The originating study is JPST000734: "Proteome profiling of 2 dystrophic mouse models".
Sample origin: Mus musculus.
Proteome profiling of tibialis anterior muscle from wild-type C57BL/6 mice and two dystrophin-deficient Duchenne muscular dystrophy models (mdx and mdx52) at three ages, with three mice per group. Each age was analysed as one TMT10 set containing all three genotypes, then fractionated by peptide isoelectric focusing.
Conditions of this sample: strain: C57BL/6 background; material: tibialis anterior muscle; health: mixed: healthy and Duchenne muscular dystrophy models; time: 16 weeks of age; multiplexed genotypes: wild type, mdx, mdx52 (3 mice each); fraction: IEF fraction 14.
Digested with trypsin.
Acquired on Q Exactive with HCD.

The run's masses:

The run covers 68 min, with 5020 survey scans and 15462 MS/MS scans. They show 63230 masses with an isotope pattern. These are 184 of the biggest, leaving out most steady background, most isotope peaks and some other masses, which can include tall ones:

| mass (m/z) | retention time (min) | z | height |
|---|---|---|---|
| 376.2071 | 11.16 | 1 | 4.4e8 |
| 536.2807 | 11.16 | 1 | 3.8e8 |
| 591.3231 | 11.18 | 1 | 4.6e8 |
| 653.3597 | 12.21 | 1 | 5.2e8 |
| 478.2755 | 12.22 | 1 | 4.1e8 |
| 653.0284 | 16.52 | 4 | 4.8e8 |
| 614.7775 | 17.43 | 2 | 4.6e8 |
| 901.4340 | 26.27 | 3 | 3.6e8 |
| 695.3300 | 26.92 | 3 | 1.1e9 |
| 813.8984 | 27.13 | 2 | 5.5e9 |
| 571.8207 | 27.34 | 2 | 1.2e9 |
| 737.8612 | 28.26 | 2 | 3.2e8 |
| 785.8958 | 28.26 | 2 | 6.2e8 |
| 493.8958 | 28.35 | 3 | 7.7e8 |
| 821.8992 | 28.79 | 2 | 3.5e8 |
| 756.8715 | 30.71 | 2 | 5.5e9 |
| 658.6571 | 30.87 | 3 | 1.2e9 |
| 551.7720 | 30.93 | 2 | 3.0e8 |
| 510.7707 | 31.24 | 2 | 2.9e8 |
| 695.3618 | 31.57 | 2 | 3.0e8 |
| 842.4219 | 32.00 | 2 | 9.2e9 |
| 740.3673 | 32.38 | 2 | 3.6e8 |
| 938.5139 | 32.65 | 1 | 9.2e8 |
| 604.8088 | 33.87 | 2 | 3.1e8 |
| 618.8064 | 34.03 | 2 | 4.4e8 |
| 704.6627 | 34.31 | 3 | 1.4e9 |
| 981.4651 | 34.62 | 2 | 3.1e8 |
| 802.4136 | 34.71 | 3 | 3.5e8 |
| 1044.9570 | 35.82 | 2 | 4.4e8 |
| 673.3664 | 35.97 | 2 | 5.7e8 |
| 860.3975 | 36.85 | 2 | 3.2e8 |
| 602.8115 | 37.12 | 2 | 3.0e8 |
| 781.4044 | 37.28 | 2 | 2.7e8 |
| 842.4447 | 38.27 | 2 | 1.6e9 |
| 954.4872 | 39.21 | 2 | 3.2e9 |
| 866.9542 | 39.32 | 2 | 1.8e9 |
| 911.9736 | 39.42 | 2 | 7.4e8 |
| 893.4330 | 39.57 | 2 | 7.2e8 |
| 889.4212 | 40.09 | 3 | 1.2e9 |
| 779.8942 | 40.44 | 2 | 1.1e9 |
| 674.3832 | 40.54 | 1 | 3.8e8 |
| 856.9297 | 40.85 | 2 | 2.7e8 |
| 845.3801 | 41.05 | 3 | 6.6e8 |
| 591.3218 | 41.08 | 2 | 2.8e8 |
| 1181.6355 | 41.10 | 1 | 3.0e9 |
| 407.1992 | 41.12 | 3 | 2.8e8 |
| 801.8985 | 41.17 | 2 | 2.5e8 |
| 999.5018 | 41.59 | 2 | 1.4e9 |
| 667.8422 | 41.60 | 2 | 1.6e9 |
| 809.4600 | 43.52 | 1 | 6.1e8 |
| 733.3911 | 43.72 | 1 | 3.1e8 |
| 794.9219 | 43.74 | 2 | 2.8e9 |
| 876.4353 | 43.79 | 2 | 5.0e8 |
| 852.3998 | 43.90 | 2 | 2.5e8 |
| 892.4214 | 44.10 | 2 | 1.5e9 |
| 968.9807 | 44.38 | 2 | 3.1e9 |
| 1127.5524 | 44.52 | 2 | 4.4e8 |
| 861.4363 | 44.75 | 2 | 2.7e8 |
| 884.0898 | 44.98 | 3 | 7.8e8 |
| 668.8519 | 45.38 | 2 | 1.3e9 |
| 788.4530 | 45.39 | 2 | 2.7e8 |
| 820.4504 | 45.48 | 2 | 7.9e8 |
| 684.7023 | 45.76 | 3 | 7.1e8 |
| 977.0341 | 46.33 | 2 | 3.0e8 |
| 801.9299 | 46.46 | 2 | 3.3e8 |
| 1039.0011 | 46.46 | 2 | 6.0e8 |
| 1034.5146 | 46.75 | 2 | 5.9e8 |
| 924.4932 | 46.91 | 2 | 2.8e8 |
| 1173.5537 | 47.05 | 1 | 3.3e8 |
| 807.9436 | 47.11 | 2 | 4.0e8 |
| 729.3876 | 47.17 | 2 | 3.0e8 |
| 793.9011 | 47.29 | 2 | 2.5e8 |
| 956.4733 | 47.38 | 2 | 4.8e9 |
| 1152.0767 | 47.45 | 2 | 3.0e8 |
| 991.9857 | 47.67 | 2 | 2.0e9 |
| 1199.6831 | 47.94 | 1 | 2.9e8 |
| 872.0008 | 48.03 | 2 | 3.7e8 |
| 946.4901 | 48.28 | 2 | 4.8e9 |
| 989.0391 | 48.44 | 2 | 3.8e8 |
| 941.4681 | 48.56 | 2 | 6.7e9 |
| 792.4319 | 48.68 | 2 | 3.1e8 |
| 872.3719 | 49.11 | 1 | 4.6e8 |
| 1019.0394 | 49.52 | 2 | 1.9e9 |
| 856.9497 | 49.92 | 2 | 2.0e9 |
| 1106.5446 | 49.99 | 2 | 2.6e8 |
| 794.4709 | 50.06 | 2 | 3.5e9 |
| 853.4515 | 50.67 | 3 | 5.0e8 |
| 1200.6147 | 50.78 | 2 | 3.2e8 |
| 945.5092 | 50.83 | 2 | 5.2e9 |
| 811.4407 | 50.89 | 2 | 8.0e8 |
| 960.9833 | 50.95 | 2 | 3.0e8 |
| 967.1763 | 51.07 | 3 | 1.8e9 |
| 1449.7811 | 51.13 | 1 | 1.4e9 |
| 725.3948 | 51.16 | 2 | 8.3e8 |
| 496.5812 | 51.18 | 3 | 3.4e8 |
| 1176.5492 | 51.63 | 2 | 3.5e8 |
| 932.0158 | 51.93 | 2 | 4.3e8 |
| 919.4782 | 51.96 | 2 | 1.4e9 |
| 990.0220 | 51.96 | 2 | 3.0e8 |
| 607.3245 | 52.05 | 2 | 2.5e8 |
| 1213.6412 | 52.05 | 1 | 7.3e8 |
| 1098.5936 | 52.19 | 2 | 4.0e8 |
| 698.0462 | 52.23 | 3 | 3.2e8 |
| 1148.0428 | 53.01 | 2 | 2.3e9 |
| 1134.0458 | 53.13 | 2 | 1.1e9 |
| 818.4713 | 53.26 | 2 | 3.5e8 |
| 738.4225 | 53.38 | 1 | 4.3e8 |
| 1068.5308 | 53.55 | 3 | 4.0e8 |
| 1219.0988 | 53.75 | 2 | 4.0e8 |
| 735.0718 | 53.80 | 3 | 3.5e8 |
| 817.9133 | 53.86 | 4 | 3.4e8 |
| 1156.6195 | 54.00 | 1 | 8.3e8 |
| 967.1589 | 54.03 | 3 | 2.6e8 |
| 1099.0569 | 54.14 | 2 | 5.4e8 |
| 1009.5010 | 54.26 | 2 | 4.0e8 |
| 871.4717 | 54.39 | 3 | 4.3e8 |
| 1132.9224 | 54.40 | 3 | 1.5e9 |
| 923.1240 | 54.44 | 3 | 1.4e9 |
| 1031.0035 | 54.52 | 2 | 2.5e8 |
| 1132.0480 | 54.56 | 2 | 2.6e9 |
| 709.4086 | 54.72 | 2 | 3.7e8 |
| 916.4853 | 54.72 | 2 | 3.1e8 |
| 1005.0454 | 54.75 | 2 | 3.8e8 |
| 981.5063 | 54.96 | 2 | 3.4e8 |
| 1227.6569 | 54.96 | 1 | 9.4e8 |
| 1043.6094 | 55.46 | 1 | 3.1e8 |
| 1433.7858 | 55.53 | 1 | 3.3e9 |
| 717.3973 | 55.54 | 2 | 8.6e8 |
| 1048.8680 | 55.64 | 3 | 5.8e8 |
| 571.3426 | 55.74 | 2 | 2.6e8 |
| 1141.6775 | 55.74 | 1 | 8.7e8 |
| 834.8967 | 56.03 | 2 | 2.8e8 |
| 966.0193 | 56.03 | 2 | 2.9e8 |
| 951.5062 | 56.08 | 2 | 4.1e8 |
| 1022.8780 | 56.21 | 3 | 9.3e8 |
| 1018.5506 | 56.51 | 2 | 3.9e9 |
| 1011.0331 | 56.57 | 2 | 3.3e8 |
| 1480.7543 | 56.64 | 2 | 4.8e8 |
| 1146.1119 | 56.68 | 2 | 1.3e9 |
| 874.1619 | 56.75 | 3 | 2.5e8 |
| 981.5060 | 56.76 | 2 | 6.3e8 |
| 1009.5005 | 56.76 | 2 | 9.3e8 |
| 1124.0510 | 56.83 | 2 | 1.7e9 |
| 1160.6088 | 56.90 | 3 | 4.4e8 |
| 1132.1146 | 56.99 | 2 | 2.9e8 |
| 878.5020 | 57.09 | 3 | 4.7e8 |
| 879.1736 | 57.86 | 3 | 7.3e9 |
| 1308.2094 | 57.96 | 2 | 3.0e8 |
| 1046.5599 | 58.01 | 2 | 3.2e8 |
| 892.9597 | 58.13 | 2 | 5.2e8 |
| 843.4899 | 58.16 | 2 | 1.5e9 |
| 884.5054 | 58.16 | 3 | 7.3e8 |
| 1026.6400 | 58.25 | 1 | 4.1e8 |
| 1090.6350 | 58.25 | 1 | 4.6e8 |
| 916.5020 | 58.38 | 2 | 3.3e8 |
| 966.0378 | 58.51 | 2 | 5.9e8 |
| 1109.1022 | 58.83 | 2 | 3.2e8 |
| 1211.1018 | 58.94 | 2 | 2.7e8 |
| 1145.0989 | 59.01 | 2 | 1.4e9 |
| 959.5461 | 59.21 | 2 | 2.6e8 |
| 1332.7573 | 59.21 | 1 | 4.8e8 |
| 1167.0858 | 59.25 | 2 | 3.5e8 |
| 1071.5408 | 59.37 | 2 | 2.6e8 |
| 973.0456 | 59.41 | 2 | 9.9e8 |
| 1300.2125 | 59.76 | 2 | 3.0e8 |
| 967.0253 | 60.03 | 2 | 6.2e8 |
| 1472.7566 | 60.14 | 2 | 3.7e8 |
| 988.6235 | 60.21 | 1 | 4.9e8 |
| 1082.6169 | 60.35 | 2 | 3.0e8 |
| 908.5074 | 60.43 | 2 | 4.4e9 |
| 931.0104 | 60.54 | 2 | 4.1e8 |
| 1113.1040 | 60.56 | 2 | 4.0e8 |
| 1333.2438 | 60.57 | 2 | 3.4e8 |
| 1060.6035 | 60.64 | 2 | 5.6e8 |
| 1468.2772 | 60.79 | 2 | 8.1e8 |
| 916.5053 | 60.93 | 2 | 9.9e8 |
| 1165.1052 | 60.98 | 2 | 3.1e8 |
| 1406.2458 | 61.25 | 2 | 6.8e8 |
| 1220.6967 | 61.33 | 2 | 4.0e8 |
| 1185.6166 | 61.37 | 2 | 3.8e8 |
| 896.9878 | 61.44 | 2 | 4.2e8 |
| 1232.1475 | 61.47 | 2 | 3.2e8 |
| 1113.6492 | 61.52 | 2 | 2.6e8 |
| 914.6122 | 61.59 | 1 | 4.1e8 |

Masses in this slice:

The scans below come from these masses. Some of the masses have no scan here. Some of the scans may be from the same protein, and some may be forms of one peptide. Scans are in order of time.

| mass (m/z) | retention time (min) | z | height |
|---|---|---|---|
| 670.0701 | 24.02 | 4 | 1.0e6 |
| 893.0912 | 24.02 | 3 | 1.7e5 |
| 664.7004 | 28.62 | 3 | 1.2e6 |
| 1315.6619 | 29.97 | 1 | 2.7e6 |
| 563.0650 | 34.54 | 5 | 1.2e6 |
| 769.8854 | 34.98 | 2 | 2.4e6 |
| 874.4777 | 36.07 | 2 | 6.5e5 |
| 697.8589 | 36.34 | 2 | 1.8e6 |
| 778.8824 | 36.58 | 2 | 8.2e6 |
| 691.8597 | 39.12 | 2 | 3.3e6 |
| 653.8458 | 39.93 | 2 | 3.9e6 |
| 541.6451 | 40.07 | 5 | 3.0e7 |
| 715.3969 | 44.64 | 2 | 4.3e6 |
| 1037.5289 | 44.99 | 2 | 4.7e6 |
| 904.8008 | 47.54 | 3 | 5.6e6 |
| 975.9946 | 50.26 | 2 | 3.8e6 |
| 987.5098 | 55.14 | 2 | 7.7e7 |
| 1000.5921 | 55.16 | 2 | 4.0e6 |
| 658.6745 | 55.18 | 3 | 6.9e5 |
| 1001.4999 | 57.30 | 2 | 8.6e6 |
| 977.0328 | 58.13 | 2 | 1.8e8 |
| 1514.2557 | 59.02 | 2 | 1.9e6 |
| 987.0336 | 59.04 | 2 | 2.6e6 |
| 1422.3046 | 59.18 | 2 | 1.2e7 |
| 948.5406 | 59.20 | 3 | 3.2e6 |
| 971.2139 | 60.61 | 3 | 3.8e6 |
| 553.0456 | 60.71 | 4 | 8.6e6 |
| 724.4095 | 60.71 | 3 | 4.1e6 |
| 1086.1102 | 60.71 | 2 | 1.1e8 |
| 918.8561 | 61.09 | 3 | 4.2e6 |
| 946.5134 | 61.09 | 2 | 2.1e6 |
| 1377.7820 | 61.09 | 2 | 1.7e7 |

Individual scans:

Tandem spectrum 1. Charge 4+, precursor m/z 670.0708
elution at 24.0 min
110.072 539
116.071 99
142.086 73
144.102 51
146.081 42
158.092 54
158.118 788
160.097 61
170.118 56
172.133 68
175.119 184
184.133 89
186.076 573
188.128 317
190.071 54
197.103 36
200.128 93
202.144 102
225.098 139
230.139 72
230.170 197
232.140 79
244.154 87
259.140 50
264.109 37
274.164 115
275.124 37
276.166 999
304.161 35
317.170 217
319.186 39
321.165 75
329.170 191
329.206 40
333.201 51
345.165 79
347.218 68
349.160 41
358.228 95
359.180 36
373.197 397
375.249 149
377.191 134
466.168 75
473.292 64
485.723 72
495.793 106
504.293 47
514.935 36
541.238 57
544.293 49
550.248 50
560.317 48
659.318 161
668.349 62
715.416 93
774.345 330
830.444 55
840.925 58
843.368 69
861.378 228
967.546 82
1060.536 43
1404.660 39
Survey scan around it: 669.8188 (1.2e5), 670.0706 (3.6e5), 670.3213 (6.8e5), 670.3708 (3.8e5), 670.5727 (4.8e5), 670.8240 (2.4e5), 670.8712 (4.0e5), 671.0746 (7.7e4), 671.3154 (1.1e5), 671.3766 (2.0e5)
Proposed peptides:
1. (tmt)-QGEDN(deam)SHTQDTEDLEK(tmt)DTR, confident, 99%
Assignments: 175.119 [y1]; 276.166 [y2]; 495.793 [y6++]; 668.349 [y9++]; 358.228 [b1]; 544.293 [b3]; 659.318 [b4]; 774.345 [b5]; 861.378 [b6]; 550.248 [b8++]; 158.092 [y1-NH3]; 259.140 [y2-NH3]; 843.368 [b6-H2O]; 541.238 [b8-H2O++]; 715.416 [int. DLEK(tmt)]; 110.072 [imm H]; 230.170 [tag ion]

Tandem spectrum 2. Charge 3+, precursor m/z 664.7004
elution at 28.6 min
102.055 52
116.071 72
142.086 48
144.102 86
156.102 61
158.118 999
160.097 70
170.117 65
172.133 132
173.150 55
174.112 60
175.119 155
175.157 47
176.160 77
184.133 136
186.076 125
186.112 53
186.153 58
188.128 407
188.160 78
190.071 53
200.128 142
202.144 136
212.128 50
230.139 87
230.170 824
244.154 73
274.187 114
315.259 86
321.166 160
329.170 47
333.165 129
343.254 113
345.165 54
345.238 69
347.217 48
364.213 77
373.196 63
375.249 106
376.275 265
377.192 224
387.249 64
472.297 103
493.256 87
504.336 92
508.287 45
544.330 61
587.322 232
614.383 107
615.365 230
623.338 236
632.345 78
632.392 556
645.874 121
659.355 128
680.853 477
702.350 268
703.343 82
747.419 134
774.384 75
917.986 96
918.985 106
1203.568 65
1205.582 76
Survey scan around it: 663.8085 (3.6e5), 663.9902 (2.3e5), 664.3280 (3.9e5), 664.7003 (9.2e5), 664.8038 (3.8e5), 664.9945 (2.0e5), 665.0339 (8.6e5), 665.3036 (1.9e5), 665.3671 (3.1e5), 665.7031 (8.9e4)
Proposed peptides:
1. (tmt)-LEDDAK(tmt)DN(deam)QQK(tmt), confident, 99%
Assignments: 376.275 [y1]; 504.336 [y2]; 632.392 [y3]; 747.419 [y4]; 645.874 [y7++]; 343.254 [b1]; 472.297 [b2]; 587.322 [b3]; 702.350 [b4]; 623.338 [b7++]; 680.853 [b8++]; 244.154 [y2-NH3++]; 614.383 [y3-H2O]; 615.365 [y3-NH3]; 315.259 [a1]; 544.330 [int. DAK(tmt)]; 659.355 [int. DDAK(tmt)]; 102.055 [imm E]; 230.170 [tag ion]

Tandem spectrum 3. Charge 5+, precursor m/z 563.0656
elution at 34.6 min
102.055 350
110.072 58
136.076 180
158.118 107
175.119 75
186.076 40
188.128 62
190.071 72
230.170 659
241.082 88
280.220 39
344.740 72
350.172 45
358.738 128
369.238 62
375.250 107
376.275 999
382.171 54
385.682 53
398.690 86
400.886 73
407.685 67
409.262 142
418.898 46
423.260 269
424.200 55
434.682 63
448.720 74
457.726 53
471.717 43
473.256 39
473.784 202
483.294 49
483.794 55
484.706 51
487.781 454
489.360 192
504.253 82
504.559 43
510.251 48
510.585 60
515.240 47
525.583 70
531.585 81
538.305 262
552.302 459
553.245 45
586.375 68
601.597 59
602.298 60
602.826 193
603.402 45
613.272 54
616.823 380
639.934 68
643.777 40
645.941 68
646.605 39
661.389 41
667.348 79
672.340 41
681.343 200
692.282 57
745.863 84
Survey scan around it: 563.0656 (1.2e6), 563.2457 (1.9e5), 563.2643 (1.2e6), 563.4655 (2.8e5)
Proposed peptides:
1. (tmt)-K(tmt)EEEEEEEEYDEGSNLK(tmt) plus a calcium ion in place of two protons (+37.947 Da), site not determined, fairly confident, 90%
Assignments: 376.275 [y1]; 489.360 [y2]; 603.402 [y3]; 457.726 [y6++]; 515.240 [y7++]; 358.738 [b2++]; 423.260 [b3++]; 487.781 [b4++]; 552.302 [b5++]; 616.823 [b6++]; 681.343 [b7++]; 745.863 [b8++]; 586.375 [y3-NH3]; 448.720 [y6-H2O++]; 672.340 [b7-H2O++]; 102.055 [imm E]; 136.076 [imm Y]; 230.170 [tag ion]

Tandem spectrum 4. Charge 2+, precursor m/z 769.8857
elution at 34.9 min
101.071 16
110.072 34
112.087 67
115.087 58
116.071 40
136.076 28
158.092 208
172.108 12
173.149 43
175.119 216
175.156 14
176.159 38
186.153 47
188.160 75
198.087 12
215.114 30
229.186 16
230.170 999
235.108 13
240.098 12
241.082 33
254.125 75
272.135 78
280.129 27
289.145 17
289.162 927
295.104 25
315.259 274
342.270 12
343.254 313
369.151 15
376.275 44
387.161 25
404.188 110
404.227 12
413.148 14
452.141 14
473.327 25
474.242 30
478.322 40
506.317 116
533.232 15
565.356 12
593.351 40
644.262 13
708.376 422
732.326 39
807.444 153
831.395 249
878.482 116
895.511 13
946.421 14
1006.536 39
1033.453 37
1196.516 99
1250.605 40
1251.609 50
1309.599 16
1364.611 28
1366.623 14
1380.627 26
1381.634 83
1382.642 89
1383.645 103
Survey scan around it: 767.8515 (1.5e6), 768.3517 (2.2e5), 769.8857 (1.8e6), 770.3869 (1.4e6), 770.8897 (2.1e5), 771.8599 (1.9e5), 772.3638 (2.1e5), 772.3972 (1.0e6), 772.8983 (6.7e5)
Proposed peptides:
1. (tmt)-IYSDVAQEDGGR, confident, 99%
Assignments: 175.119 [y1]; 289.162 [y3]; 404.188 [y4]; 533.232 [y5]; 732.326 [y7]; 831.395 [y8]; 946.421 [y9]; 1033.453 [y10]; 1196.516 [y11]; 343.254 [b1]; 506.317 [b2]; 593.351 [b3]; 708.376 [b4]; 807.444 [b5]; 878.482 [b6]; 1006.536 [b7]; 1250.605 [b9]; 158.092 [y1-NH3]; 215.114 [y2-NH3]; 272.135 [y3-NH3]; 387.161 [y4-NH3]; 644.262 [y6-NH3]; 315.259 [a1]; 478.322 [a2]; 565.356 [a3]; 101.071 [imm Q]; 112.087 [imm R-NH3]; 136.076 [imm Y]; 230.170 [tag ion]; 1251.609 [b9 isotope]

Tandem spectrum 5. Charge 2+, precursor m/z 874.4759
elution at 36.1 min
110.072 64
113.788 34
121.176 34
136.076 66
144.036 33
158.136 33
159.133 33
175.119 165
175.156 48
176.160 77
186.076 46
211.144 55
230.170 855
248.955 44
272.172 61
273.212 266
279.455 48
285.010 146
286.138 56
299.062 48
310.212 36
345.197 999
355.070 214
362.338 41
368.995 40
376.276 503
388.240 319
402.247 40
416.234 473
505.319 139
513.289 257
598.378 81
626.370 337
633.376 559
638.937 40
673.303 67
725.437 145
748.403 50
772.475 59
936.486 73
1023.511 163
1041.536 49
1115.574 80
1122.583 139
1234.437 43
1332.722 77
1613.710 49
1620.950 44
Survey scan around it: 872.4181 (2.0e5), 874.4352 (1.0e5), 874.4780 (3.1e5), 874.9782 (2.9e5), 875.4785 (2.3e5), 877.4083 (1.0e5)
Proposed peptides:
1. (tmt)-DAPIVSSTDGAEK(tmt), confident, 99%
Assignments: 376.276 [y1]; 505.319 [y2]; 633.376 [y4]; 748.403 [y5]; 936.486 [y7]; 1023.511 [y8]; 1122.583 [y9]; 1332.722 [y11]; 345.197 [b1]; 416.234 [b2]; 513.289 [b3]; 626.370 [b4]; 725.437 [b5]; 1115.574 [b9]; 388.240 [a2]; 598.378 [a4]; 211.144 [int. PI]; 310.212 [int. PIV]; 230.170 [tag ion]

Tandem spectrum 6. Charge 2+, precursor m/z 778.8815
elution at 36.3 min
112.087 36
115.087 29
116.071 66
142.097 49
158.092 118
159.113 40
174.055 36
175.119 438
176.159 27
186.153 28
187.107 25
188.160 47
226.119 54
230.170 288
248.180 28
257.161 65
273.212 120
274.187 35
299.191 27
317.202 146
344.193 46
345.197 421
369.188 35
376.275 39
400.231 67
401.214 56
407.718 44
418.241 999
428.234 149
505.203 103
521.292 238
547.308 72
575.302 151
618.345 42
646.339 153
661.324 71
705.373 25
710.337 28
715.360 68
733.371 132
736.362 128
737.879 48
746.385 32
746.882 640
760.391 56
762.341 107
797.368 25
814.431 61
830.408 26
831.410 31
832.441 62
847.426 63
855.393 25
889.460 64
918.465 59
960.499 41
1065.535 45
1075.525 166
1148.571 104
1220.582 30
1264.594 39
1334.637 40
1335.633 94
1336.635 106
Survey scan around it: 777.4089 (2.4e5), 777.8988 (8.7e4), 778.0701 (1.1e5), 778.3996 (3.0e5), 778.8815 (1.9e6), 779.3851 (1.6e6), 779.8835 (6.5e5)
Proposed peptides:
1. (tmt)-DM(ox)FASVGADGSVR, confident, 99%
Assignments: 175.119 [y1]; 274.187 [y2]; 418.241 [y4]; 661.324 [y7]; 760.391 [y8]; 847.426 [y9]; 918.465 [y10]; 1065.535 [y11]; 345.197 [b1]; 710.337 [b4]; 797.368 [b5]; 158.092 [y1-NH3]; 257.161 [y2-NH3]; 344.193 [y3-NH3]; 400.231 [y4-H2O]; 401.214 [y4-NH3]; 830.408 [y9-NH3]; 1148.571 [y12-CH4SO]; 428.234 [b2-CH4SO]; 575.302 [b3-CH4SO]; 646.339 [b4-CH4SO]; 733.371 [b5-CH4SO]; 832.441 [b6-CH4SO]; 889.460 [b7-CH4SO]; 960.499 [b8-CH4SO]; 1075.525 [b9-CH4SO]; 317.202 [a1]; 746.882 [precursor-CH4SO++]; 159.113 [int. SV-CO]; 187.107 [int. SV]; 112.087 [imm R-NH3]; 230.170 [tag ion]

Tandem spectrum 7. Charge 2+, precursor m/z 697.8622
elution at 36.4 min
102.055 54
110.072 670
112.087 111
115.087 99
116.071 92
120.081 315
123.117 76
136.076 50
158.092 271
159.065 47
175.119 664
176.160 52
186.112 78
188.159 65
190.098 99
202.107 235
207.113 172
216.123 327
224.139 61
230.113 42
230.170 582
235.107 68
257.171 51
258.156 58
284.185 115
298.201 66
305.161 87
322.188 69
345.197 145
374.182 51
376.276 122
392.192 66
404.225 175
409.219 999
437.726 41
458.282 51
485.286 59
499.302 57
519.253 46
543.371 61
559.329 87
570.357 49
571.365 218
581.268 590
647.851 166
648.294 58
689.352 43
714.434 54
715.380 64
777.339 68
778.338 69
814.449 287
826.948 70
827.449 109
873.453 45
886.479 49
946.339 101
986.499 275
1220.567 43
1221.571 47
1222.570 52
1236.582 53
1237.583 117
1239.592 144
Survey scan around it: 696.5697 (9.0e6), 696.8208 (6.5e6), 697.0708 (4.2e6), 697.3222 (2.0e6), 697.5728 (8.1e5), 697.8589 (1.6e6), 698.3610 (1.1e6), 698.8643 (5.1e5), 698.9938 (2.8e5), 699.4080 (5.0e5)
Proposed peptides:
1. (tmt)-LK(succ)QDGDSFR, fairly confident, 90%
Assignments: 175.119 [y1]; 322.188 [y2]; 409.219 [y3]; 581.268 [y5]; 571.365 [b2]; 814.449 [b4]; 986.499 [b6]; 158.092 [y1-NH3]; 305.161 [y2-NH3]; 392.192 [y3-NH3]; 543.371 [a2]; 689.352 [precursor-NH3++]; 207.113 [int. SF-CO]; 235.107 [int. SF]; 112.087 [imm R-NH3]; 120.081 [imm F]; 230.170 [tag ion]

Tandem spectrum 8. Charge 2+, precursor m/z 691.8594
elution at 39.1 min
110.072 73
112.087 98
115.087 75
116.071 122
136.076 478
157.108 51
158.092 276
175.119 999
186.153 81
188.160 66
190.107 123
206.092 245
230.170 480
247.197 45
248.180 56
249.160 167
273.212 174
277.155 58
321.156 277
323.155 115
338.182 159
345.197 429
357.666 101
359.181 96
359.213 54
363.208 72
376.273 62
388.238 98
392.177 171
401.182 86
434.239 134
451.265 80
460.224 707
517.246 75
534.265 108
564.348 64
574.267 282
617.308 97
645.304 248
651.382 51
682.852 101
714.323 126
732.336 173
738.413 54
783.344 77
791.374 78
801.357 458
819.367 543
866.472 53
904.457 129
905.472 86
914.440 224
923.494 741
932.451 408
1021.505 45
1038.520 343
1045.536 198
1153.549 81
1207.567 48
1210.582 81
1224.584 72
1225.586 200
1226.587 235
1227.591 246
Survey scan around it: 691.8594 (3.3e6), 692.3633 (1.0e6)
Proposed peptides:
1. (tmt)-DN(deam)GGASSILYR, confident, 99%
Assignments: 175.119 [y1]; 338.182 [y2]; 451.265 [y3]; 564.348 [y4]; 651.382 [y5]; 738.413 [y6]; 866.472 [y8]; 923.494 [y9]; 1038.520 [y10]; 345.197 [b1]; 460.224 [b2]; 517.246 [b3]; 574.267 [b4]; 645.304 [b5]; 732.336 [b6]; 819.367 [b7]; 932.451 [b8]; 1045.536 [b9]; 157.108 [y1-H2O]; 158.092 [y1-NH3]; 321.156 [y2-NH3]; 434.239 [y3-NH3]; 714.323 [b6-H2O]; 801.357 [b7-H2O]; 914.440 [b8-H2O]; 617.308 [a5]; 791.374 [a7]; 904.457 [a8]; 682.852 [precursor-H2O++]; 249.160 [int. LY-CO]; 277.155 [int. LY]; 112.087 [imm R-NH3]; 136.076 [imm Y]; 230.170 [tag ion]

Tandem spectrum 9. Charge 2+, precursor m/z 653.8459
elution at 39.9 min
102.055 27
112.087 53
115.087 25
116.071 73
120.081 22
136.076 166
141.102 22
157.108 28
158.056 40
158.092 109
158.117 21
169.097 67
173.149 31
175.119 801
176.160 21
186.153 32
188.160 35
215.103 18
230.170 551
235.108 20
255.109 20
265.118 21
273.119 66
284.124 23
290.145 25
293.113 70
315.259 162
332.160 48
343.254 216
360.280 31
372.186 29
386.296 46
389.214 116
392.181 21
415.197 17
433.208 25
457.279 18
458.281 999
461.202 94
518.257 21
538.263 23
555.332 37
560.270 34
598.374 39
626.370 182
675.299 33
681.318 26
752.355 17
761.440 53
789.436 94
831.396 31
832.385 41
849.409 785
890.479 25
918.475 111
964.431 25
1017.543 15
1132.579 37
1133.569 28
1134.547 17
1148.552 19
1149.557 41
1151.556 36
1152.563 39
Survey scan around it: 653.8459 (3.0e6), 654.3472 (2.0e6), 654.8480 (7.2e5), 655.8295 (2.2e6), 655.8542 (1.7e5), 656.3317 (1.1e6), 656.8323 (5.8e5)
Proposed peptides:
1. (tmt)-LDPAYQ(deam)VDR, confident, 99%
Assignments: 175.119 [y1]; 290.145 [y2]; 389.214 [y3]; 518.257 [y4]; 681.318 [y5]; 752.355 [y6]; 849.409 [y7]; 964.431 [y8]; 343.254 [b1]; 458.281 [b2]; 555.332 [b3]; 626.370 [b4]; 789.436 [b5]; 918.475 [b6]; 1017.543 [b7]; 1132.579 [b8]; 157.108 [y1-H2O]; 158.092 [y1-NH3]; 273.119 [y2-NH3]; 372.186 [y3-NH3]; 332.160 [y5-H2O++]; 831.396 [y7-H2O]; 832.385 [y7-NH3]; 315.259 [a1]; 598.374 [a4]; 761.440 [a5]; 890.479 [a6]; 141.102 [int. PA-CO]; 169.097 [int. PA]; 215.103 [int. VD]; 235.108 [int. AY]; 265.118 [int. YQ(deam)-CO]; 284.124 [int. DPA]; 293.113 [int. YQ(deam)]; 392.181 [int. YQ(deam)V]; 461.202 [int. PAYQ(deam)]; 560.270 [int. PAYQ(deam)V]; 675.299 [int. PAYQ(deam)VD]; 112.087 [imm R-NH3]; 136.076 [imm Y]; 230.170 [tag ion]

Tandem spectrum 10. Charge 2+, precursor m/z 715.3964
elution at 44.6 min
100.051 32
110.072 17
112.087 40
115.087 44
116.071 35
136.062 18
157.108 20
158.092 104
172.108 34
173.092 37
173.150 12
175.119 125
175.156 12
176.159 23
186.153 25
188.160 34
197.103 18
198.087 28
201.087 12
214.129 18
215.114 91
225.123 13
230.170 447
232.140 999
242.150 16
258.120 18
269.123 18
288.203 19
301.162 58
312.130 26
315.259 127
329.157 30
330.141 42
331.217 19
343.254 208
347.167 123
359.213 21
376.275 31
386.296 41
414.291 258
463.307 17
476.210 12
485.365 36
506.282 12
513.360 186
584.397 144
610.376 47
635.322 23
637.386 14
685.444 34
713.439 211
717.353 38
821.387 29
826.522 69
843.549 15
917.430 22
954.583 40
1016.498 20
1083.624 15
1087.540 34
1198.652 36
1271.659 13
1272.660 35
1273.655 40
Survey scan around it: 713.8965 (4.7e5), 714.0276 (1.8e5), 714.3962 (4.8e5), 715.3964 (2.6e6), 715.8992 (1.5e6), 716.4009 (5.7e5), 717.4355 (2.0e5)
Proposed peptides:
1. (tmt)-LAVAELQEN(deam)GR, confident, 99%
Assignments: 175.119 [y1]; 232.140 [y2]; 347.167 [y3]; 476.210 [y4]; 717.353 [y6]; 917.430 [y8]; 1016.498 [y9]; 1087.540 [y10]; 343.254 [b1]; 414.291 [b2]; 513.360 [b3]; 584.397 [b4]; 713.439 [b5]; 826.522 [b6]; 954.583 [b7]; 1083.624 [b8]; 1198.652 [b9]; 157.108 [y1-H2O]; 158.092 [y1-NH3]; 214.129 [y2-H2O]; 215.114 [y2-NH3]; 329.157 [y3-H2O]; 330.141 [y3-NH3]; 315.259 [a1]; 386.296 [a2]; 485.365 [a3]; 685.444 [a5]; 173.092 [int. AE-CO]; 201.087 [int. AE]; 242.150 [int. LQ]; 112.087 [imm R-NH3]; 230.170 [tag ion]

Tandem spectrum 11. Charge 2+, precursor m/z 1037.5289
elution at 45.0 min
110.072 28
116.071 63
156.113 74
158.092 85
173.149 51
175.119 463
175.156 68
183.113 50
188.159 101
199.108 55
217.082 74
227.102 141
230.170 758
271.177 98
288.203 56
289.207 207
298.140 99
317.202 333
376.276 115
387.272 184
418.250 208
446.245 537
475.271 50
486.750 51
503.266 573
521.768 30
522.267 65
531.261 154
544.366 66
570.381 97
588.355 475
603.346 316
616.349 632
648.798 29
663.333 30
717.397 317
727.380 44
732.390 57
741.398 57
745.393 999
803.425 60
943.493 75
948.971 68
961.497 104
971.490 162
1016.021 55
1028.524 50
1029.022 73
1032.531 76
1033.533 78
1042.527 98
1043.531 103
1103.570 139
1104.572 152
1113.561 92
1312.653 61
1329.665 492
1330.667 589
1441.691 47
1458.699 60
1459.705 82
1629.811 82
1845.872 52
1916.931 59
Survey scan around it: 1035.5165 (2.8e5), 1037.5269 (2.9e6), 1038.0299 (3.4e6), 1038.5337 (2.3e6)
Proposed peptides:
1. (tmt)-SEGLEPEAAGTAESEVLR, confident, 99%
Assignments: 175.119 [y1]; 288.203 [y2]; 387.272 [y3]; 603.346 [y5]; 732.390 [y6]; 803.425 [y7]; 961.497 [y9]; 1032.531 [y10]; 1103.570 [y11]; 1329.665 [y13]; 1458.699 [y14]; 317.202 [b1]; 446.245 [b2]; 503.266 [b3]; 616.349 [b4]; 745.393 [b5]; 971.490 [b7]; 1042.527 [b8]; 1113.561 [b9]; 158.092 [y1-NH3]; 271.177 [y2-NH3]; 943.493 [y9-H2O]; 1441.691 [y14-NH3]; 727.380 [b5-H2O]; 289.207 [a1]; 418.250 [a2]; 475.271 [a3]; 588.355 [a4]; 717.397 [a5]; 1028.524 [precursor-H2O++]; 1029.022 [precursor-NH3++]; 199.108 [int. EP-CO]; 217.082 [int. ES]; 227.102 [int. EP]; 298.140 [int. PEA]; 230.170 [tag ion]; 1033.533 [y10 isotope]; 1043.531 [b8 isotope]; 1104.572 [y11 isotope]; 1330.667 [y13 isotope]; 1459.705 [y14 isotope]

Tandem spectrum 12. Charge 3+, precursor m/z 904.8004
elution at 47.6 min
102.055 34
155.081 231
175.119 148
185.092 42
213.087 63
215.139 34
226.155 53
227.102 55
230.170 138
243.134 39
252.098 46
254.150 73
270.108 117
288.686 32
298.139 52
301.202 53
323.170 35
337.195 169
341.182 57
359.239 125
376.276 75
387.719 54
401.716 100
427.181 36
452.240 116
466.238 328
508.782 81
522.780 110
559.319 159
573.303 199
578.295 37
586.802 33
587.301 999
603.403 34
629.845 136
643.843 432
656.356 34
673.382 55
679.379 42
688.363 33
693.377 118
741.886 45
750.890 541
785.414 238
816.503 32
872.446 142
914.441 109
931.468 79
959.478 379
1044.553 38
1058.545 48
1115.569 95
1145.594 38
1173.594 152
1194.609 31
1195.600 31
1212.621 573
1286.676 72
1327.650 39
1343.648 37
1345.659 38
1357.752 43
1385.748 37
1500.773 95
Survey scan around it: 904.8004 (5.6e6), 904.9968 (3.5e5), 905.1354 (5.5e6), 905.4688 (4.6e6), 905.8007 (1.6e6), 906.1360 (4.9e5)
Proposed peptides:
1. (tmt)-TARDEEIELVDPGVSSPEAEALR, confident, 99%
Assignments: 175.119 [y1]; 359.239 [y3]; 559.319 [y5]; 688.363 [y6]; 785.414 [y7]; 872.446 [y8]; 959.478 [y9]; 1058.545 [y10]; 1115.569 [y11]; 1212.621 [y12]; 1327.650 [y13]; 673.382 [b4]; 337.195 [b4++]; 401.716 [b5++]; 931.468 [b6]; 466.238 [b6++]; 1044.553 [b7]; 522.780 [b7++]; 1173.594 [b8]; 587.301 [b8++]; 1286.676 [b9]; 643.843 [b9++]; 1385.748 [b10]; 693.377 [b10++]; 1500.773 [b11]; 750.890 [b11++]; 1194.609 [y12-H2O]; 1195.600 [y12-NH3]; 656.356 [b4-NH3]; 914.441 [b6-NH3]; 578.295 [b8-H2O++]; 741.886 [b11-H2O++]; 1145.594 [a8]; 1357.752 [a10]; 155.081 [int. PG]; 185.092 [int. SP]; 213.087 [int. DP]; 215.139 [int. EI-CO]; 227.102 [int. PE]; 243.134 [int. EI]; 254.150 [int. PGV]; 270.108 [int. DPG]; 298.139 [int. PEA]; 341.182 [int. PGVS]; 427.181 [int. PEAE]; 102.055 [imm E]; 230.170 [tag ion]

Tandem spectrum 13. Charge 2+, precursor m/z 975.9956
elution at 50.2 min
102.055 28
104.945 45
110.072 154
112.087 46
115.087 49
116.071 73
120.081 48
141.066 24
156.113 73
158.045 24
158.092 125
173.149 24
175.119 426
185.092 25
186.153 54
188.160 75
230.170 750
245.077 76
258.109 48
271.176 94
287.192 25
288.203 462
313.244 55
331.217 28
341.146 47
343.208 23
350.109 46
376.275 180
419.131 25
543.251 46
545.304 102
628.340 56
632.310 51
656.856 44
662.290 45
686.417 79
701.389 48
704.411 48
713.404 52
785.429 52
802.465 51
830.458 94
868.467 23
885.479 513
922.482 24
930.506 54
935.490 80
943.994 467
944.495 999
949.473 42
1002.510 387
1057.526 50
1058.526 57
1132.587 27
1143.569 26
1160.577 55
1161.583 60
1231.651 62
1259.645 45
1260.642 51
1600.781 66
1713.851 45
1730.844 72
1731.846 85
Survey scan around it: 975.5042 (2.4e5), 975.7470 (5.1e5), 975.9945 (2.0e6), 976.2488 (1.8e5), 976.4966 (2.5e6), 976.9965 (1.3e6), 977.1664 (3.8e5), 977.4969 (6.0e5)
Proposed peptides: no confident match

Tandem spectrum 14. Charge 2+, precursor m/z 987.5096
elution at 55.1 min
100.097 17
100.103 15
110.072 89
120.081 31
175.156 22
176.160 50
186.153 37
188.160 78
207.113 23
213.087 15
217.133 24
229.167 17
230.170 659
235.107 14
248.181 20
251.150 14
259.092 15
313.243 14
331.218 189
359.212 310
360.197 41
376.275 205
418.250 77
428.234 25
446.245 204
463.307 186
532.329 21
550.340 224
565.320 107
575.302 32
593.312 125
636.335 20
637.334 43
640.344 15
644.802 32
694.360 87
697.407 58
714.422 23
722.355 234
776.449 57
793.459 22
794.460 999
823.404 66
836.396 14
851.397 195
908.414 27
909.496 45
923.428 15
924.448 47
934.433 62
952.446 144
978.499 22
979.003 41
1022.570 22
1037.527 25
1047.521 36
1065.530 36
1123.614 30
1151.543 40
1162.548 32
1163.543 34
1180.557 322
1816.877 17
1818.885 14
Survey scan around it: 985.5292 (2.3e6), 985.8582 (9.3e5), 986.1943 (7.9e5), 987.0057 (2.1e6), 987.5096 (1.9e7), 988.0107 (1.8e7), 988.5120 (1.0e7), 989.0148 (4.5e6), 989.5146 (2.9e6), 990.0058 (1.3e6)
Proposed peptides:
1. (tmt)-ESFEETLDPFSSK(tmt), confident, 99%
Assignments: 376.275 [y1]; 463.307 [y2]; 550.340 [y3]; 697.407 [y4]; 794.460 [y5]; 1022.570 [y7]; 1123.614 [y8]; 359.212 [b1]; 446.245 [b2]; 593.312 [b3]; 722.355 [b4]; 851.397 [b5]; 952.446 [b6]; 1065.530 [b7]; 1180.557 [b8]; 532.329 [y3-H2O]; 776.449 [y5-H2O]; 428.234 [b2-H2O]; 575.302 [b3-H2O]; 934.433 [b6-H2O]; 1047.521 [b7-H2O]; 1162.548 [b8-H2O]; 331.218 [a1]; 418.250 [a2]; 565.320 [a3]; 694.360 [a4]; 823.404 [a5]; 924.448 [a6]; 978.499 [precursor-H2O++]; 979.003 [precursor-NH3++]; 207.113 [int. SF-CO]; 213.087 [int. DP]; 235.107 [int. SF]; 259.092 [int. EE]; 120.081 [imm F]; 230.170 [tag ion]; 1163.543 [b8-H2O isotope]

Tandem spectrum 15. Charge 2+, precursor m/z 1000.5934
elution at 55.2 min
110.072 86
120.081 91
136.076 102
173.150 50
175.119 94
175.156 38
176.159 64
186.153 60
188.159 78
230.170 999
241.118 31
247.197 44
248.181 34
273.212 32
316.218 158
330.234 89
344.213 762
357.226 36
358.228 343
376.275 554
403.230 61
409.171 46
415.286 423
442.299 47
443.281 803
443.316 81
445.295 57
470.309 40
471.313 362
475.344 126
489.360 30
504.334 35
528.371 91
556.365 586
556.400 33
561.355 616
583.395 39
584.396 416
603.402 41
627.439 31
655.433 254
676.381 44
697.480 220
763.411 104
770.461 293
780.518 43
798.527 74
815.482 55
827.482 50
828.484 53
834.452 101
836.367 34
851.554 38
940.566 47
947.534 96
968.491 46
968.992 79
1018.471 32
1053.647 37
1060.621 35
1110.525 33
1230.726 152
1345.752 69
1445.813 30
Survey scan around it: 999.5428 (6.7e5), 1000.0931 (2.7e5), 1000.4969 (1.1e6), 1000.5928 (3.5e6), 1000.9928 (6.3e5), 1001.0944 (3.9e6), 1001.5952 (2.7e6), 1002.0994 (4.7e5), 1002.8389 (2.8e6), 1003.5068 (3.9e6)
Proposed peptides:
1. (tmt)-NVIVN(deam)GLILASDGQK(tmt), confident, 99%
Assignments: 376.275 [y1]; 504.334 [y2]; 561.355 [y3]; 676.381 [y4]; 763.411 [y5]; 834.452 [y6]; 947.534 [y7]; 1060.621 [y8]; 1230.726 [y10]; 1345.752 [y11]; 344.213 [b1]; 443.281 [b2]; 556.365 [b3]; 655.433 [b4]; 770.461 [b5]; 827.482 [b6]; 940.566 [b7]; 1053.647 [b8]; 316.218 [a1]; 415.286 [a2]; 528.371 [a3]; 627.439 [a4]; 230.170 [tag ion]; 828.484 [b6 isotope]

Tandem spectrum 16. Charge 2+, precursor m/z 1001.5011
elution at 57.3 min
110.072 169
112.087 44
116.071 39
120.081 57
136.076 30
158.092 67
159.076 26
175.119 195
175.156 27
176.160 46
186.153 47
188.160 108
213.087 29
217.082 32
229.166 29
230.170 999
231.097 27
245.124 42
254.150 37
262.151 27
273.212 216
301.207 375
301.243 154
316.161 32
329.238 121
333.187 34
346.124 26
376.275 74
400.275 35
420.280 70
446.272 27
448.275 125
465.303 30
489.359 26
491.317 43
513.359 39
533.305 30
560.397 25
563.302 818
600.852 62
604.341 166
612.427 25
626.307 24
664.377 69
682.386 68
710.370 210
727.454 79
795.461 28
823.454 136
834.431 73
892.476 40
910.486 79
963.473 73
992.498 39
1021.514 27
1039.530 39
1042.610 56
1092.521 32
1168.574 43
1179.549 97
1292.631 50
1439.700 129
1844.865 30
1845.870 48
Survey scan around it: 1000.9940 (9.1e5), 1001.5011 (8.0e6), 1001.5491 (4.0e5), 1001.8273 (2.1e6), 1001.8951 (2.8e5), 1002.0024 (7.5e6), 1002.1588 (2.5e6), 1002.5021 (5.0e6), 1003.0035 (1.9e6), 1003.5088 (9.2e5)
Proposed peptides:
1. (tmt)-AFDFLSEETEASLASR, confident, 99%
Assignments: 175.119 [y1]; 262.151 [y2]; 333.187 [y3]; 446.272 [y4]; 533.305 [y5]; 604.341 [y6]; 834.431 [y8]; 963.473 [y9]; 1092.521 [y10]; 1179.549 [y11]; 1292.631 [y12]; 1439.700 [y13]; 301.207 [b1]; 448.275 [b2]; 563.302 [b3]; 710.370 [b4]; 823.454 [b5]; 910.486 [b6]; 1039.530 [b7]; 1168.574 [b8]; 158.092 [y1-NH3]; 245.124 [y2-NH3]; 316.161 [y3-NH3]; 892.476 [b6-H2O]; 1021.514 [b7-H2O]; 273.212 [a1]; 420.280 [a2]; 795.461 [a5]; 992.498 [precursor-H2O++]; 159.076 [int. AS]; 213.087 [int. ET-H2O]; 217.082 [int. SE]; 231.097 [int. ET]; 346.124 [int. SEE]; 112.087 [imm R-NH3]; 120.081 [imm F]; 230.170 [tag ion]

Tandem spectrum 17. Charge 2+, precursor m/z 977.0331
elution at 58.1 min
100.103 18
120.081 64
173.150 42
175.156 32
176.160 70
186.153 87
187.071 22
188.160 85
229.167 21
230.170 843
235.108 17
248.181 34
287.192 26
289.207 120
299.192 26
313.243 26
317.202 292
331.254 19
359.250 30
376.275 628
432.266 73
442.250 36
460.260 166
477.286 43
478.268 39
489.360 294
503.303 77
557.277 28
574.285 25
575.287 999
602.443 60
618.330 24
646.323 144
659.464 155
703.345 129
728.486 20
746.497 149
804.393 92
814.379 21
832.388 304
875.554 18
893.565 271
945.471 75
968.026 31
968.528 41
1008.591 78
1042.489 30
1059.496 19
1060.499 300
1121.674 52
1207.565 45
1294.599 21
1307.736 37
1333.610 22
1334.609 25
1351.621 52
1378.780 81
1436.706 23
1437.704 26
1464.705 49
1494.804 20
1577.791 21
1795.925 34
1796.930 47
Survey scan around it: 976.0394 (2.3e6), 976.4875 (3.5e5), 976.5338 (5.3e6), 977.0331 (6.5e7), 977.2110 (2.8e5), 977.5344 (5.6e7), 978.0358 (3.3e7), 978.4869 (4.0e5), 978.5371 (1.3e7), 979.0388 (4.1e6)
Proposed peptides:
1. (tmt)-SE(me)DAGELDFSGLLK(tmt), fairly confident, 90%
Assignments: 376.275 [y1]; 489.360 [y2]; 602.443 [y3]; 659.464 [y4]; 746.497 [y5]; 893.565 [y6]; 1008.591 [y7]; 1121.674 [y8]; 1307.736 [y10]; 1378.780 [y11]; 317.202 [b1]; 460.260 [b2]; 575.287 [b3]; 646.323 [b4]; 703.345 [b5]; 832.388 [b6]; 945.471 [b7]; 1060.499 [b8]; 1207.565 [b9]; 1294.599 [b10]; 1351.621 [b11]; 1464.705 [b12]; 1577.791 [b13]; 359.250 [y1-NH3]; 728.486 [y5-H2O]; 875.554 [y6-H2O]; 442.250 [b2-H2O]; 557.277 [b3-H2O]; 814.379 [b6-H2O]; 1042.489 [b8-H2O]; 1333.610 [b11-H2O]; 289.207 [a1]; 432.266 [a2]; 618.330 [a4]; 804.393 [a6]; 1436.706 [a12]; 968.026 [precursor-H2O++]; 187.071 [int. DA]; 235.108 [int. FS]; 120.081 [imm F]; 230.170 [tag ion]; 968.528 [precursor-H2O++ isotope]; 1334.609 [b11-H2O isotope]; 1437.704 [a12 isotope]

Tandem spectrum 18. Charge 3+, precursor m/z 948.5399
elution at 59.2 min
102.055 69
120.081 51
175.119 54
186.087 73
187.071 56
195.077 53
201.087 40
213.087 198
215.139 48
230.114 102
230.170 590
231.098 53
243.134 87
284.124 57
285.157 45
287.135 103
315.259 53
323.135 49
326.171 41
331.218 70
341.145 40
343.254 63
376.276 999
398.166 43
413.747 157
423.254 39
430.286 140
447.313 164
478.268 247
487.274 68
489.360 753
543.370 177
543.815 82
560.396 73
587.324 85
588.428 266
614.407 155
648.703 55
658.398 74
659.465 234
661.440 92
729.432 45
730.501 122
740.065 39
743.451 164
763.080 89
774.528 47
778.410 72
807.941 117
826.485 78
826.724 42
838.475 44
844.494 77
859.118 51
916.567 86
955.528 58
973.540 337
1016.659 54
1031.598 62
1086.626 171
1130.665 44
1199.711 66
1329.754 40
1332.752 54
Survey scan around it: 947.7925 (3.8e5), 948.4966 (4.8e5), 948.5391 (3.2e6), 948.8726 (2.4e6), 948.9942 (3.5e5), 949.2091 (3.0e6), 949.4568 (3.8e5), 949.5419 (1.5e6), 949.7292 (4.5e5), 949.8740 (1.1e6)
Proposed peptides:
1. (tmt)-TVIAETEILETQGVVDGEAAVLK(tmt), confident, 99%
Assignments: 376.276 [y1]; 489.360 [y2]; 588.428 [y3]; 659.465 [y4]; 730.501 [y5]; 916.567 [y7]; 1031.598 [y8]; 1130.665 [y9]; 331.218 [b1]; 430.286 [b2]; 543.370 [b3]; 614.407 [b4]; 743.451 [b5]; 844.494 [b6]; 973.540 [b7]; 1086.626 [b8]; 1199.711 [b9]; 826.485 [b6-H2O]; 955.528 [b7-H2O]; 186.087 [int. QG]; 187.071 [int. GE]; 201.087 [int. AE]; 213.087 [int. ET-H2O]; 215.139 [int. EI-CO]; 230.114 [int. TQ]; 231.098 [int. ET]; 243.134 [int. EI]; 285.157 [int. QGV]; 287.135 [int. TQG]; 102.055 [imm E]; 230.170 [tag ion]

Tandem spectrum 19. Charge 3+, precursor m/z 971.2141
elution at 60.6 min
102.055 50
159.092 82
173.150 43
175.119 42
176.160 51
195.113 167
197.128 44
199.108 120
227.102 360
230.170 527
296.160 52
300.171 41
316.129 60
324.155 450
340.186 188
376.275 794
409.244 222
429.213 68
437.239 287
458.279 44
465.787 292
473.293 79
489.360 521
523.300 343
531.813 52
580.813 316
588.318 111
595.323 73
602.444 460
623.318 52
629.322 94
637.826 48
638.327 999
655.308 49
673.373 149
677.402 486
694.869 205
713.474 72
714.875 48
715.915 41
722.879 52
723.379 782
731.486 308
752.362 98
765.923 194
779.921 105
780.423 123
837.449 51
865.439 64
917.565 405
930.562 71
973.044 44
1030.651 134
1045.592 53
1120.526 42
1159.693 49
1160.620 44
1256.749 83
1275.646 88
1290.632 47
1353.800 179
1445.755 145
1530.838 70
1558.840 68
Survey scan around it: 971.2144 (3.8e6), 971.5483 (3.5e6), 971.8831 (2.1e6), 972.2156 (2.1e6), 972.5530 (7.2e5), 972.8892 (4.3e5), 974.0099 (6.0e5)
Proposed peptides:
1. (tmt)-K(succ)K(tmt)DDDDLGIPPEIWELLK(tmt), fairly confident, 90%
Assignments: 376.275 [y1]; 489.360 [y2]; 602.444 [y3]; 731.486 [y4]; 917.565 [y5]; 1030.651 [y6]; 1159.693 [y7]; 1256.749 [y8]; 1353.800 [y9]; 677.402 [y9++]; 458.279 [b1]; 930.562 [b3]; 465.787 [b3++]; 1045.592 [b4]; 523.300 [b4++]; 1160.620 [b5]; 580.813 [b5++]; 1275.646 [b6]; 638.327 [b6++]; 694.869 [b7++]; 1445.755 [b8]; 723.379 [b8++]; 1558.840 [b9]; 779.921 [b9++]; 713.474 [y4-H2O]; 629.322 [b6-H2O++]; 1530.838 [a9]; 195.113 [int. PP]; 199.108 [int. PE-CO]; 227.102 [int. PE]; 300.171 [int. IW]; 316.129 [int. WE]; 324.155 [int. PPE]; 340.186 [int. PEI]; 429.213 [int. EIW]; 437.239 [int. IPPE]; 473.293 [int. K(tmt)D]; 588.318 [int. K(tmt)DD]; 623.318 [int. PPEIW]; 655.308 [int. PEIWE]; 752.362 [int. PPEIWE]; 102.055 [imm E]; 159.092 [imm W]; 230.170 [tag ion]; 780.423 [b9++ isotope]

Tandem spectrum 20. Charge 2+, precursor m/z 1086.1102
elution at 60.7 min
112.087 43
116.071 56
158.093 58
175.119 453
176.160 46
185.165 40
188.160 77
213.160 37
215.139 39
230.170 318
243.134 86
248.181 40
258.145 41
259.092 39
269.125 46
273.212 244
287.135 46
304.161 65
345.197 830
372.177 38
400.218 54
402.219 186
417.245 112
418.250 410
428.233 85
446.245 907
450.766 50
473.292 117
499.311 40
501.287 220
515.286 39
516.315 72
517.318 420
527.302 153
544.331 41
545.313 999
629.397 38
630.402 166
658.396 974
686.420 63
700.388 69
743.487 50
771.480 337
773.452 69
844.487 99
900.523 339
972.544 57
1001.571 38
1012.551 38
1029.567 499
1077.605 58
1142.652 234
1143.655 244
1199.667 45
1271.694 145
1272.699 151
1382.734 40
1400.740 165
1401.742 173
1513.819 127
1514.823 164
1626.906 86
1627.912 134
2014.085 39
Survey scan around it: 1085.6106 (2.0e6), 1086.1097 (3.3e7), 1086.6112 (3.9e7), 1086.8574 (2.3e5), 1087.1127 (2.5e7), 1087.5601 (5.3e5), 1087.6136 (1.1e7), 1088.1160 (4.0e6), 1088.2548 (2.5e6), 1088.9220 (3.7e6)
Proposed peptides:
1. (tmt)-DTVLLEELGQASGLVLER, confident, 99%
Assignments: 175.119 [y1]; 304.161 [y2]; 417.245 [y3]; 516.315 [y4]; 629.397 [y5]; 686.420 [y6]; 773.452 [y7]; 844.487 [y8]; 972.544 [y9]; 515.286 [y10++]; 1271.694 [y12]; 1400.740 [y13]; 1513.819 [y14]; 1626.906 [y15]; 345.197 [b1]; 446.245 [b2]; 545.313 [b3]; 658.396 [b4]; 771.480 [b5]; 900.523 [b6]; 1029.567 [b7]; 1142.652 [b8]; 1199.667 [b9]; 158.093 [y1-NH3]; 287.135 [y2-NH3]; 400.218 [y3-NH3]; 1012.551 [y10-NH3]; 1382.734 [y13-H2O]; 428.233 [b2-H2O]; 527.302 [b3-H2O]; 418.250 [a2]; 517.318 [a3]; 630.402 [a4]; 743.487 [a5]; 1001.571 [a7]; 1077.605 [precursor-NH3++]; 185.165 [int. VL-CO]; 213.160 [int. VL]; 215.139 [int. LE-CO]; 243.134 [int. LE]; 258.145 [int. SGL]; 259.092 [int. EE]; 372.177 [int. LEE]; 112.087 [imm R-NH3]; 230.170 [tag ion]; 1143.655 [b8 isotope]; 1272.699 [y12 isotope]; 1401.742 [y13 isotope]; 1514.823 [y14 isotope]; 1627.912 [y15 isotope]

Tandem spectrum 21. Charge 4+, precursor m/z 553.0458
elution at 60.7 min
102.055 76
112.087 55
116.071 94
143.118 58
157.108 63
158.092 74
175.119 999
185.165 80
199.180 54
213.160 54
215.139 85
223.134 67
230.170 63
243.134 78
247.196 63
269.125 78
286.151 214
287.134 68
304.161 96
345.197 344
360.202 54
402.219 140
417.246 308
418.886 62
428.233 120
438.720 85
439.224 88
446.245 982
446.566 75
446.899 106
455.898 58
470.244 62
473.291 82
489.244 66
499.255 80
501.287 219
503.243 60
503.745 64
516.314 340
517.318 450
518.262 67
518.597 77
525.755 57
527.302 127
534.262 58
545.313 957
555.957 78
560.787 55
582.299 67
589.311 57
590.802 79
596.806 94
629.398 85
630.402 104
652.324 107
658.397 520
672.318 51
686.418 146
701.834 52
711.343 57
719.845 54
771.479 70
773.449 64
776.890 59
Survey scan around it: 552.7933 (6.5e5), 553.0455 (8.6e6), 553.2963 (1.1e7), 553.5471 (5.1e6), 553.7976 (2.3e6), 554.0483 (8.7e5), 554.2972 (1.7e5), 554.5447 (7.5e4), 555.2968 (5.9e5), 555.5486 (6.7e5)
Proposed peptides: no peptide assigned

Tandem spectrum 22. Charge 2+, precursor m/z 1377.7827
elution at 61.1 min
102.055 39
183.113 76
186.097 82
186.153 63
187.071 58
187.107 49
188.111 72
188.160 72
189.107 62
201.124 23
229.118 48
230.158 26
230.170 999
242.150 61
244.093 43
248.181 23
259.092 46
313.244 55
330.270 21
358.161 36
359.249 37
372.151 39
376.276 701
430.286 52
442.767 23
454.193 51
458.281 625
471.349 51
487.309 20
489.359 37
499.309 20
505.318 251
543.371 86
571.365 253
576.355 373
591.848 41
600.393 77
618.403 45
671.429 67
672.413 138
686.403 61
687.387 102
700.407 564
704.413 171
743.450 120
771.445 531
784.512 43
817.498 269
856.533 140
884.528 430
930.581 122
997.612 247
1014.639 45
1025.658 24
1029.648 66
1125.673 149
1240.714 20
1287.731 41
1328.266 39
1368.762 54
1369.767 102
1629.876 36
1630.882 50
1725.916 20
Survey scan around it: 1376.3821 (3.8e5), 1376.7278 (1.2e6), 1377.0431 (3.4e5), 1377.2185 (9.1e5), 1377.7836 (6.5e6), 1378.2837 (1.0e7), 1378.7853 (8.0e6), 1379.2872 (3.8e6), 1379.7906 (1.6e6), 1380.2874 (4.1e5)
Proposed peptides:
1. (tmt)-K(succ)LEALLQGGEVEEVILQAEK(tmt), fairly confident, 90%
Assignments: 376.276 [y1]; 505.318 [y2]; 576.355 [y3]; 704.413 [y4]; 817.498 [y5]; 930.581 [y6]; 1029.648 [y7]; 1287.731 [y9]; 1629.876 [y13]; 458.281 [b1]; 571.365 [b2]; 700.407 [b3]; 771.445 [b4]; 884.528 [b5]; 997.612 [b6]; 1125.673 [b7]; 1368.762 [b10]; 1725.916 [b13]; 359.249 [y1-NH3]; 487.309 [y2-H2O]; 686.403 [y4-H2O]; 687.387 [y4-NH3]; 1369.767 [y10-NH3]; 430.286 [a1]; 543.371 [a2]; 672.413 [a3]; 743.450 [a4]; 856.533 [a5]; 187.071 [int. GE]; 201.124 [int. EV-CO]; 229.118 [int. EV]; 242.150 [int. LQ]; 244.093 [int. GGE]; 259.092 [int. EE]; 358.161 [int. EVE]; 372.151 [int. QGGE]; 102.055 [imm E]; 230.170 [tag ion]; 1630.882 [y13 isotope]

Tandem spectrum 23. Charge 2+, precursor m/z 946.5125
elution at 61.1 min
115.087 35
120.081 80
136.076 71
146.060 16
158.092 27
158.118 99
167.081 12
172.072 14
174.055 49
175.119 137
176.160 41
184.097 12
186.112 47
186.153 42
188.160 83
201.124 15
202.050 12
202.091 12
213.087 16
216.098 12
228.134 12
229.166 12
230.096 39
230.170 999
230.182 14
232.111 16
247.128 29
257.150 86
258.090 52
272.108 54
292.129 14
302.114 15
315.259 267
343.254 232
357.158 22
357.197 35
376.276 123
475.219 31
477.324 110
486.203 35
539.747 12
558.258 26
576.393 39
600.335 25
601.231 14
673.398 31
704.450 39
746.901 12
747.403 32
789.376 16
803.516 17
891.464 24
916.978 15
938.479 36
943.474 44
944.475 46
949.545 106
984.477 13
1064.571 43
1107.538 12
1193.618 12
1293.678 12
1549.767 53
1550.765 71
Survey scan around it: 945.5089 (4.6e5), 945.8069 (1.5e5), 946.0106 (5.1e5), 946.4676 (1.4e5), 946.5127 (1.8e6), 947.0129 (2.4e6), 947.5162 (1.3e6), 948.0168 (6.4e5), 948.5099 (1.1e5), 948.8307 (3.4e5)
Proposed peptides:
1. (tmt)-LPC(cam)VEDYLSAILNR, confident, 99%
Assignments: 175.119 [y1]; 673.398 [y6]; 949.545 [y8]; 1064.571 [y9]; 1193.618 [y10]; 1549.767 [y13]; 343.254 [b1]; 600.335 [b3]; 943.474 [b6]; 158.092 [y1-NH3]; 315.259 [a1]; 357.158 [int. PC(cam)V]; 486.203 [int. PC(cam)VE]; 601.231 [int. PC(cam)VED]; 136.076 [imm Y]; 230.170 [tag ion]; 944.475 [b6 isotope]; 1550.765 [y13 isotope]

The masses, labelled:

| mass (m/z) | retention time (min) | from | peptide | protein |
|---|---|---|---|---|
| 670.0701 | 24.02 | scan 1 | (tmt)-QGEDN(deam)SHTQDTEDLEK(tmt)DTR | Mtdh |
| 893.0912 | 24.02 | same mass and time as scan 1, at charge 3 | (tmt)-QGEDN(deam)SHTQDTEDLEK(tmt)DTR | Mtdh |
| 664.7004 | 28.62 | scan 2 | (tmt)-LEDDAK(tmt)DN(deam)QQK(tmt) | Dync1h1 |
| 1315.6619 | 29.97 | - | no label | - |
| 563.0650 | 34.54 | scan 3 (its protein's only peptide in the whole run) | (tmt)-K(tmt)EEEEEEEEYDEGSNLK(tmt) with a calcium ion in place of two protons (+37.947 Da); the site is not settled | Mlec (rests on one peptide) |
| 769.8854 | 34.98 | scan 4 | (tmt)-IYSDVAQEDGGR | Mybpc2 |
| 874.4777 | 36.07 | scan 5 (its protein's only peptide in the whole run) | (tmt)-DAPIVSSTDGAEK(tmt) | Slc25a33 (rests on one peptide) |
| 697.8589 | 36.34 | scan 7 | (tmt)-LK(succ)QDGDSFR | Dync1h1 |
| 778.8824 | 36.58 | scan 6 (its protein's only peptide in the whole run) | (tmt)-DM(ox)FASVGADGSVR | Dcaf7 (rests on one peptide) |
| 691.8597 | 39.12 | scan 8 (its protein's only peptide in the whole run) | (tmt)-DN(deam)GGASSILYR | Sntb2 (rests on one peptide) |
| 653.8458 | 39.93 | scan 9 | (tmt)-LDPAYQ(deam)VDR | Mybpc2 |
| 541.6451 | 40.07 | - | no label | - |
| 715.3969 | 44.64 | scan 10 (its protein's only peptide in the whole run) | (tmt)-LAVAELQEN(deam)GR | Pgm2l1 (rests on one peptide) |
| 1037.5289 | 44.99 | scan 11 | (tmt)-SEGLEPEAAGTAESEVLR | Ehbp1l1 |
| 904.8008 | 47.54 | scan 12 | (tmt)-TARDEEIELVDPGVSSPEAEALR | Ehbp1l1 |
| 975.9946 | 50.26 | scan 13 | no label | - |
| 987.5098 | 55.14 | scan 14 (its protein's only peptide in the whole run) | (tmt)-ESFEETLDPFSSK(tmt) | F13a1 (rests on one peptide) |
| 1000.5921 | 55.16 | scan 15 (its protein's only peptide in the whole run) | (tmt)-NVIVN(deam)GLILASDGQK(tmt) | Iars1 (rests on one peptide) |
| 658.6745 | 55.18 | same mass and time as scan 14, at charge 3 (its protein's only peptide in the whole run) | (tmt)-ESFEETLDPFSSK(tmt) | F13a1 (rests on one peptide) |
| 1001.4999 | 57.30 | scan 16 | (tmt)-AFDFLSEETEASLASR | Spag9 |
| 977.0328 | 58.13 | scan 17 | (tmt)-SE(me)DAGELDFSGLLK(tmt) | Mybpc2 |
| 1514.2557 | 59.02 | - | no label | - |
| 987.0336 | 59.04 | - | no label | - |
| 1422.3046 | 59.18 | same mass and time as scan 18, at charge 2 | (tmt)-TVIAETEILETQGVVDGEAAVLK(tmt) | Ehbp1l1 |
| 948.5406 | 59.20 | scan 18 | (tmt)-TVIAETEILETQGVVDGEAAVLK(tmt) | Ehbp1l1 |
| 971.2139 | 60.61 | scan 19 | (tmt)-K(succ)K(tmt)DDDDLGIPPEIWELLK(tmt) | Mybpc2 |
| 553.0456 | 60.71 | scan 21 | no label | - |
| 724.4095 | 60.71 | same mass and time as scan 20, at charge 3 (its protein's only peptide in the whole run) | (tmt)-DTVLLEELGQASGLVLER | Mettl26 (rests on one peptide) |
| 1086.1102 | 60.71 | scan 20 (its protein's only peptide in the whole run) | (tmt)-DTVLLEELGQASGLVLER | Mettl26 (rests on one peptide) |
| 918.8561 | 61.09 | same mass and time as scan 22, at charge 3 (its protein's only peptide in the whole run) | (tmt)-K(succ)LEALLQGGEVEEVILQAEK(tmt) | Ndufa5 (rests on one peptide) |
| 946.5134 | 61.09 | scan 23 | (tmt)-LPC(cam)VEDYLSAILNR | Alb |
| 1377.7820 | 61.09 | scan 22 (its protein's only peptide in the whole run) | (tmt)-K(succ)LEALLQGGEVEEVILQAEK(tmt) | Ndufa5 (rests on one peptide) |

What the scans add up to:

- Scans 2 and 7: 2 peptides of Cytoplasmic dynein 1 heavy chain 1 (Dync1h1, Q9JHU4). These scans cover residues 680-688 and 3417-3427 of its 4644 residues.
- Scans 4, 9, 17 and 19: 4 peptides of Myosin-binding protein C, fast-type (Mybpc2, Q5XKE0). These scans cover residues 172-185, 197-214, 257-265 and 402-413 of its 1136 residues.
- Scans 11, 12 and 18: 3 peptides of EH domain-binding protein 1-like protein 1 (Ehbp1l1, Q99MS7). These scans cover residues 606-623, 662-684 and 1026-1048 of its 1716 residues.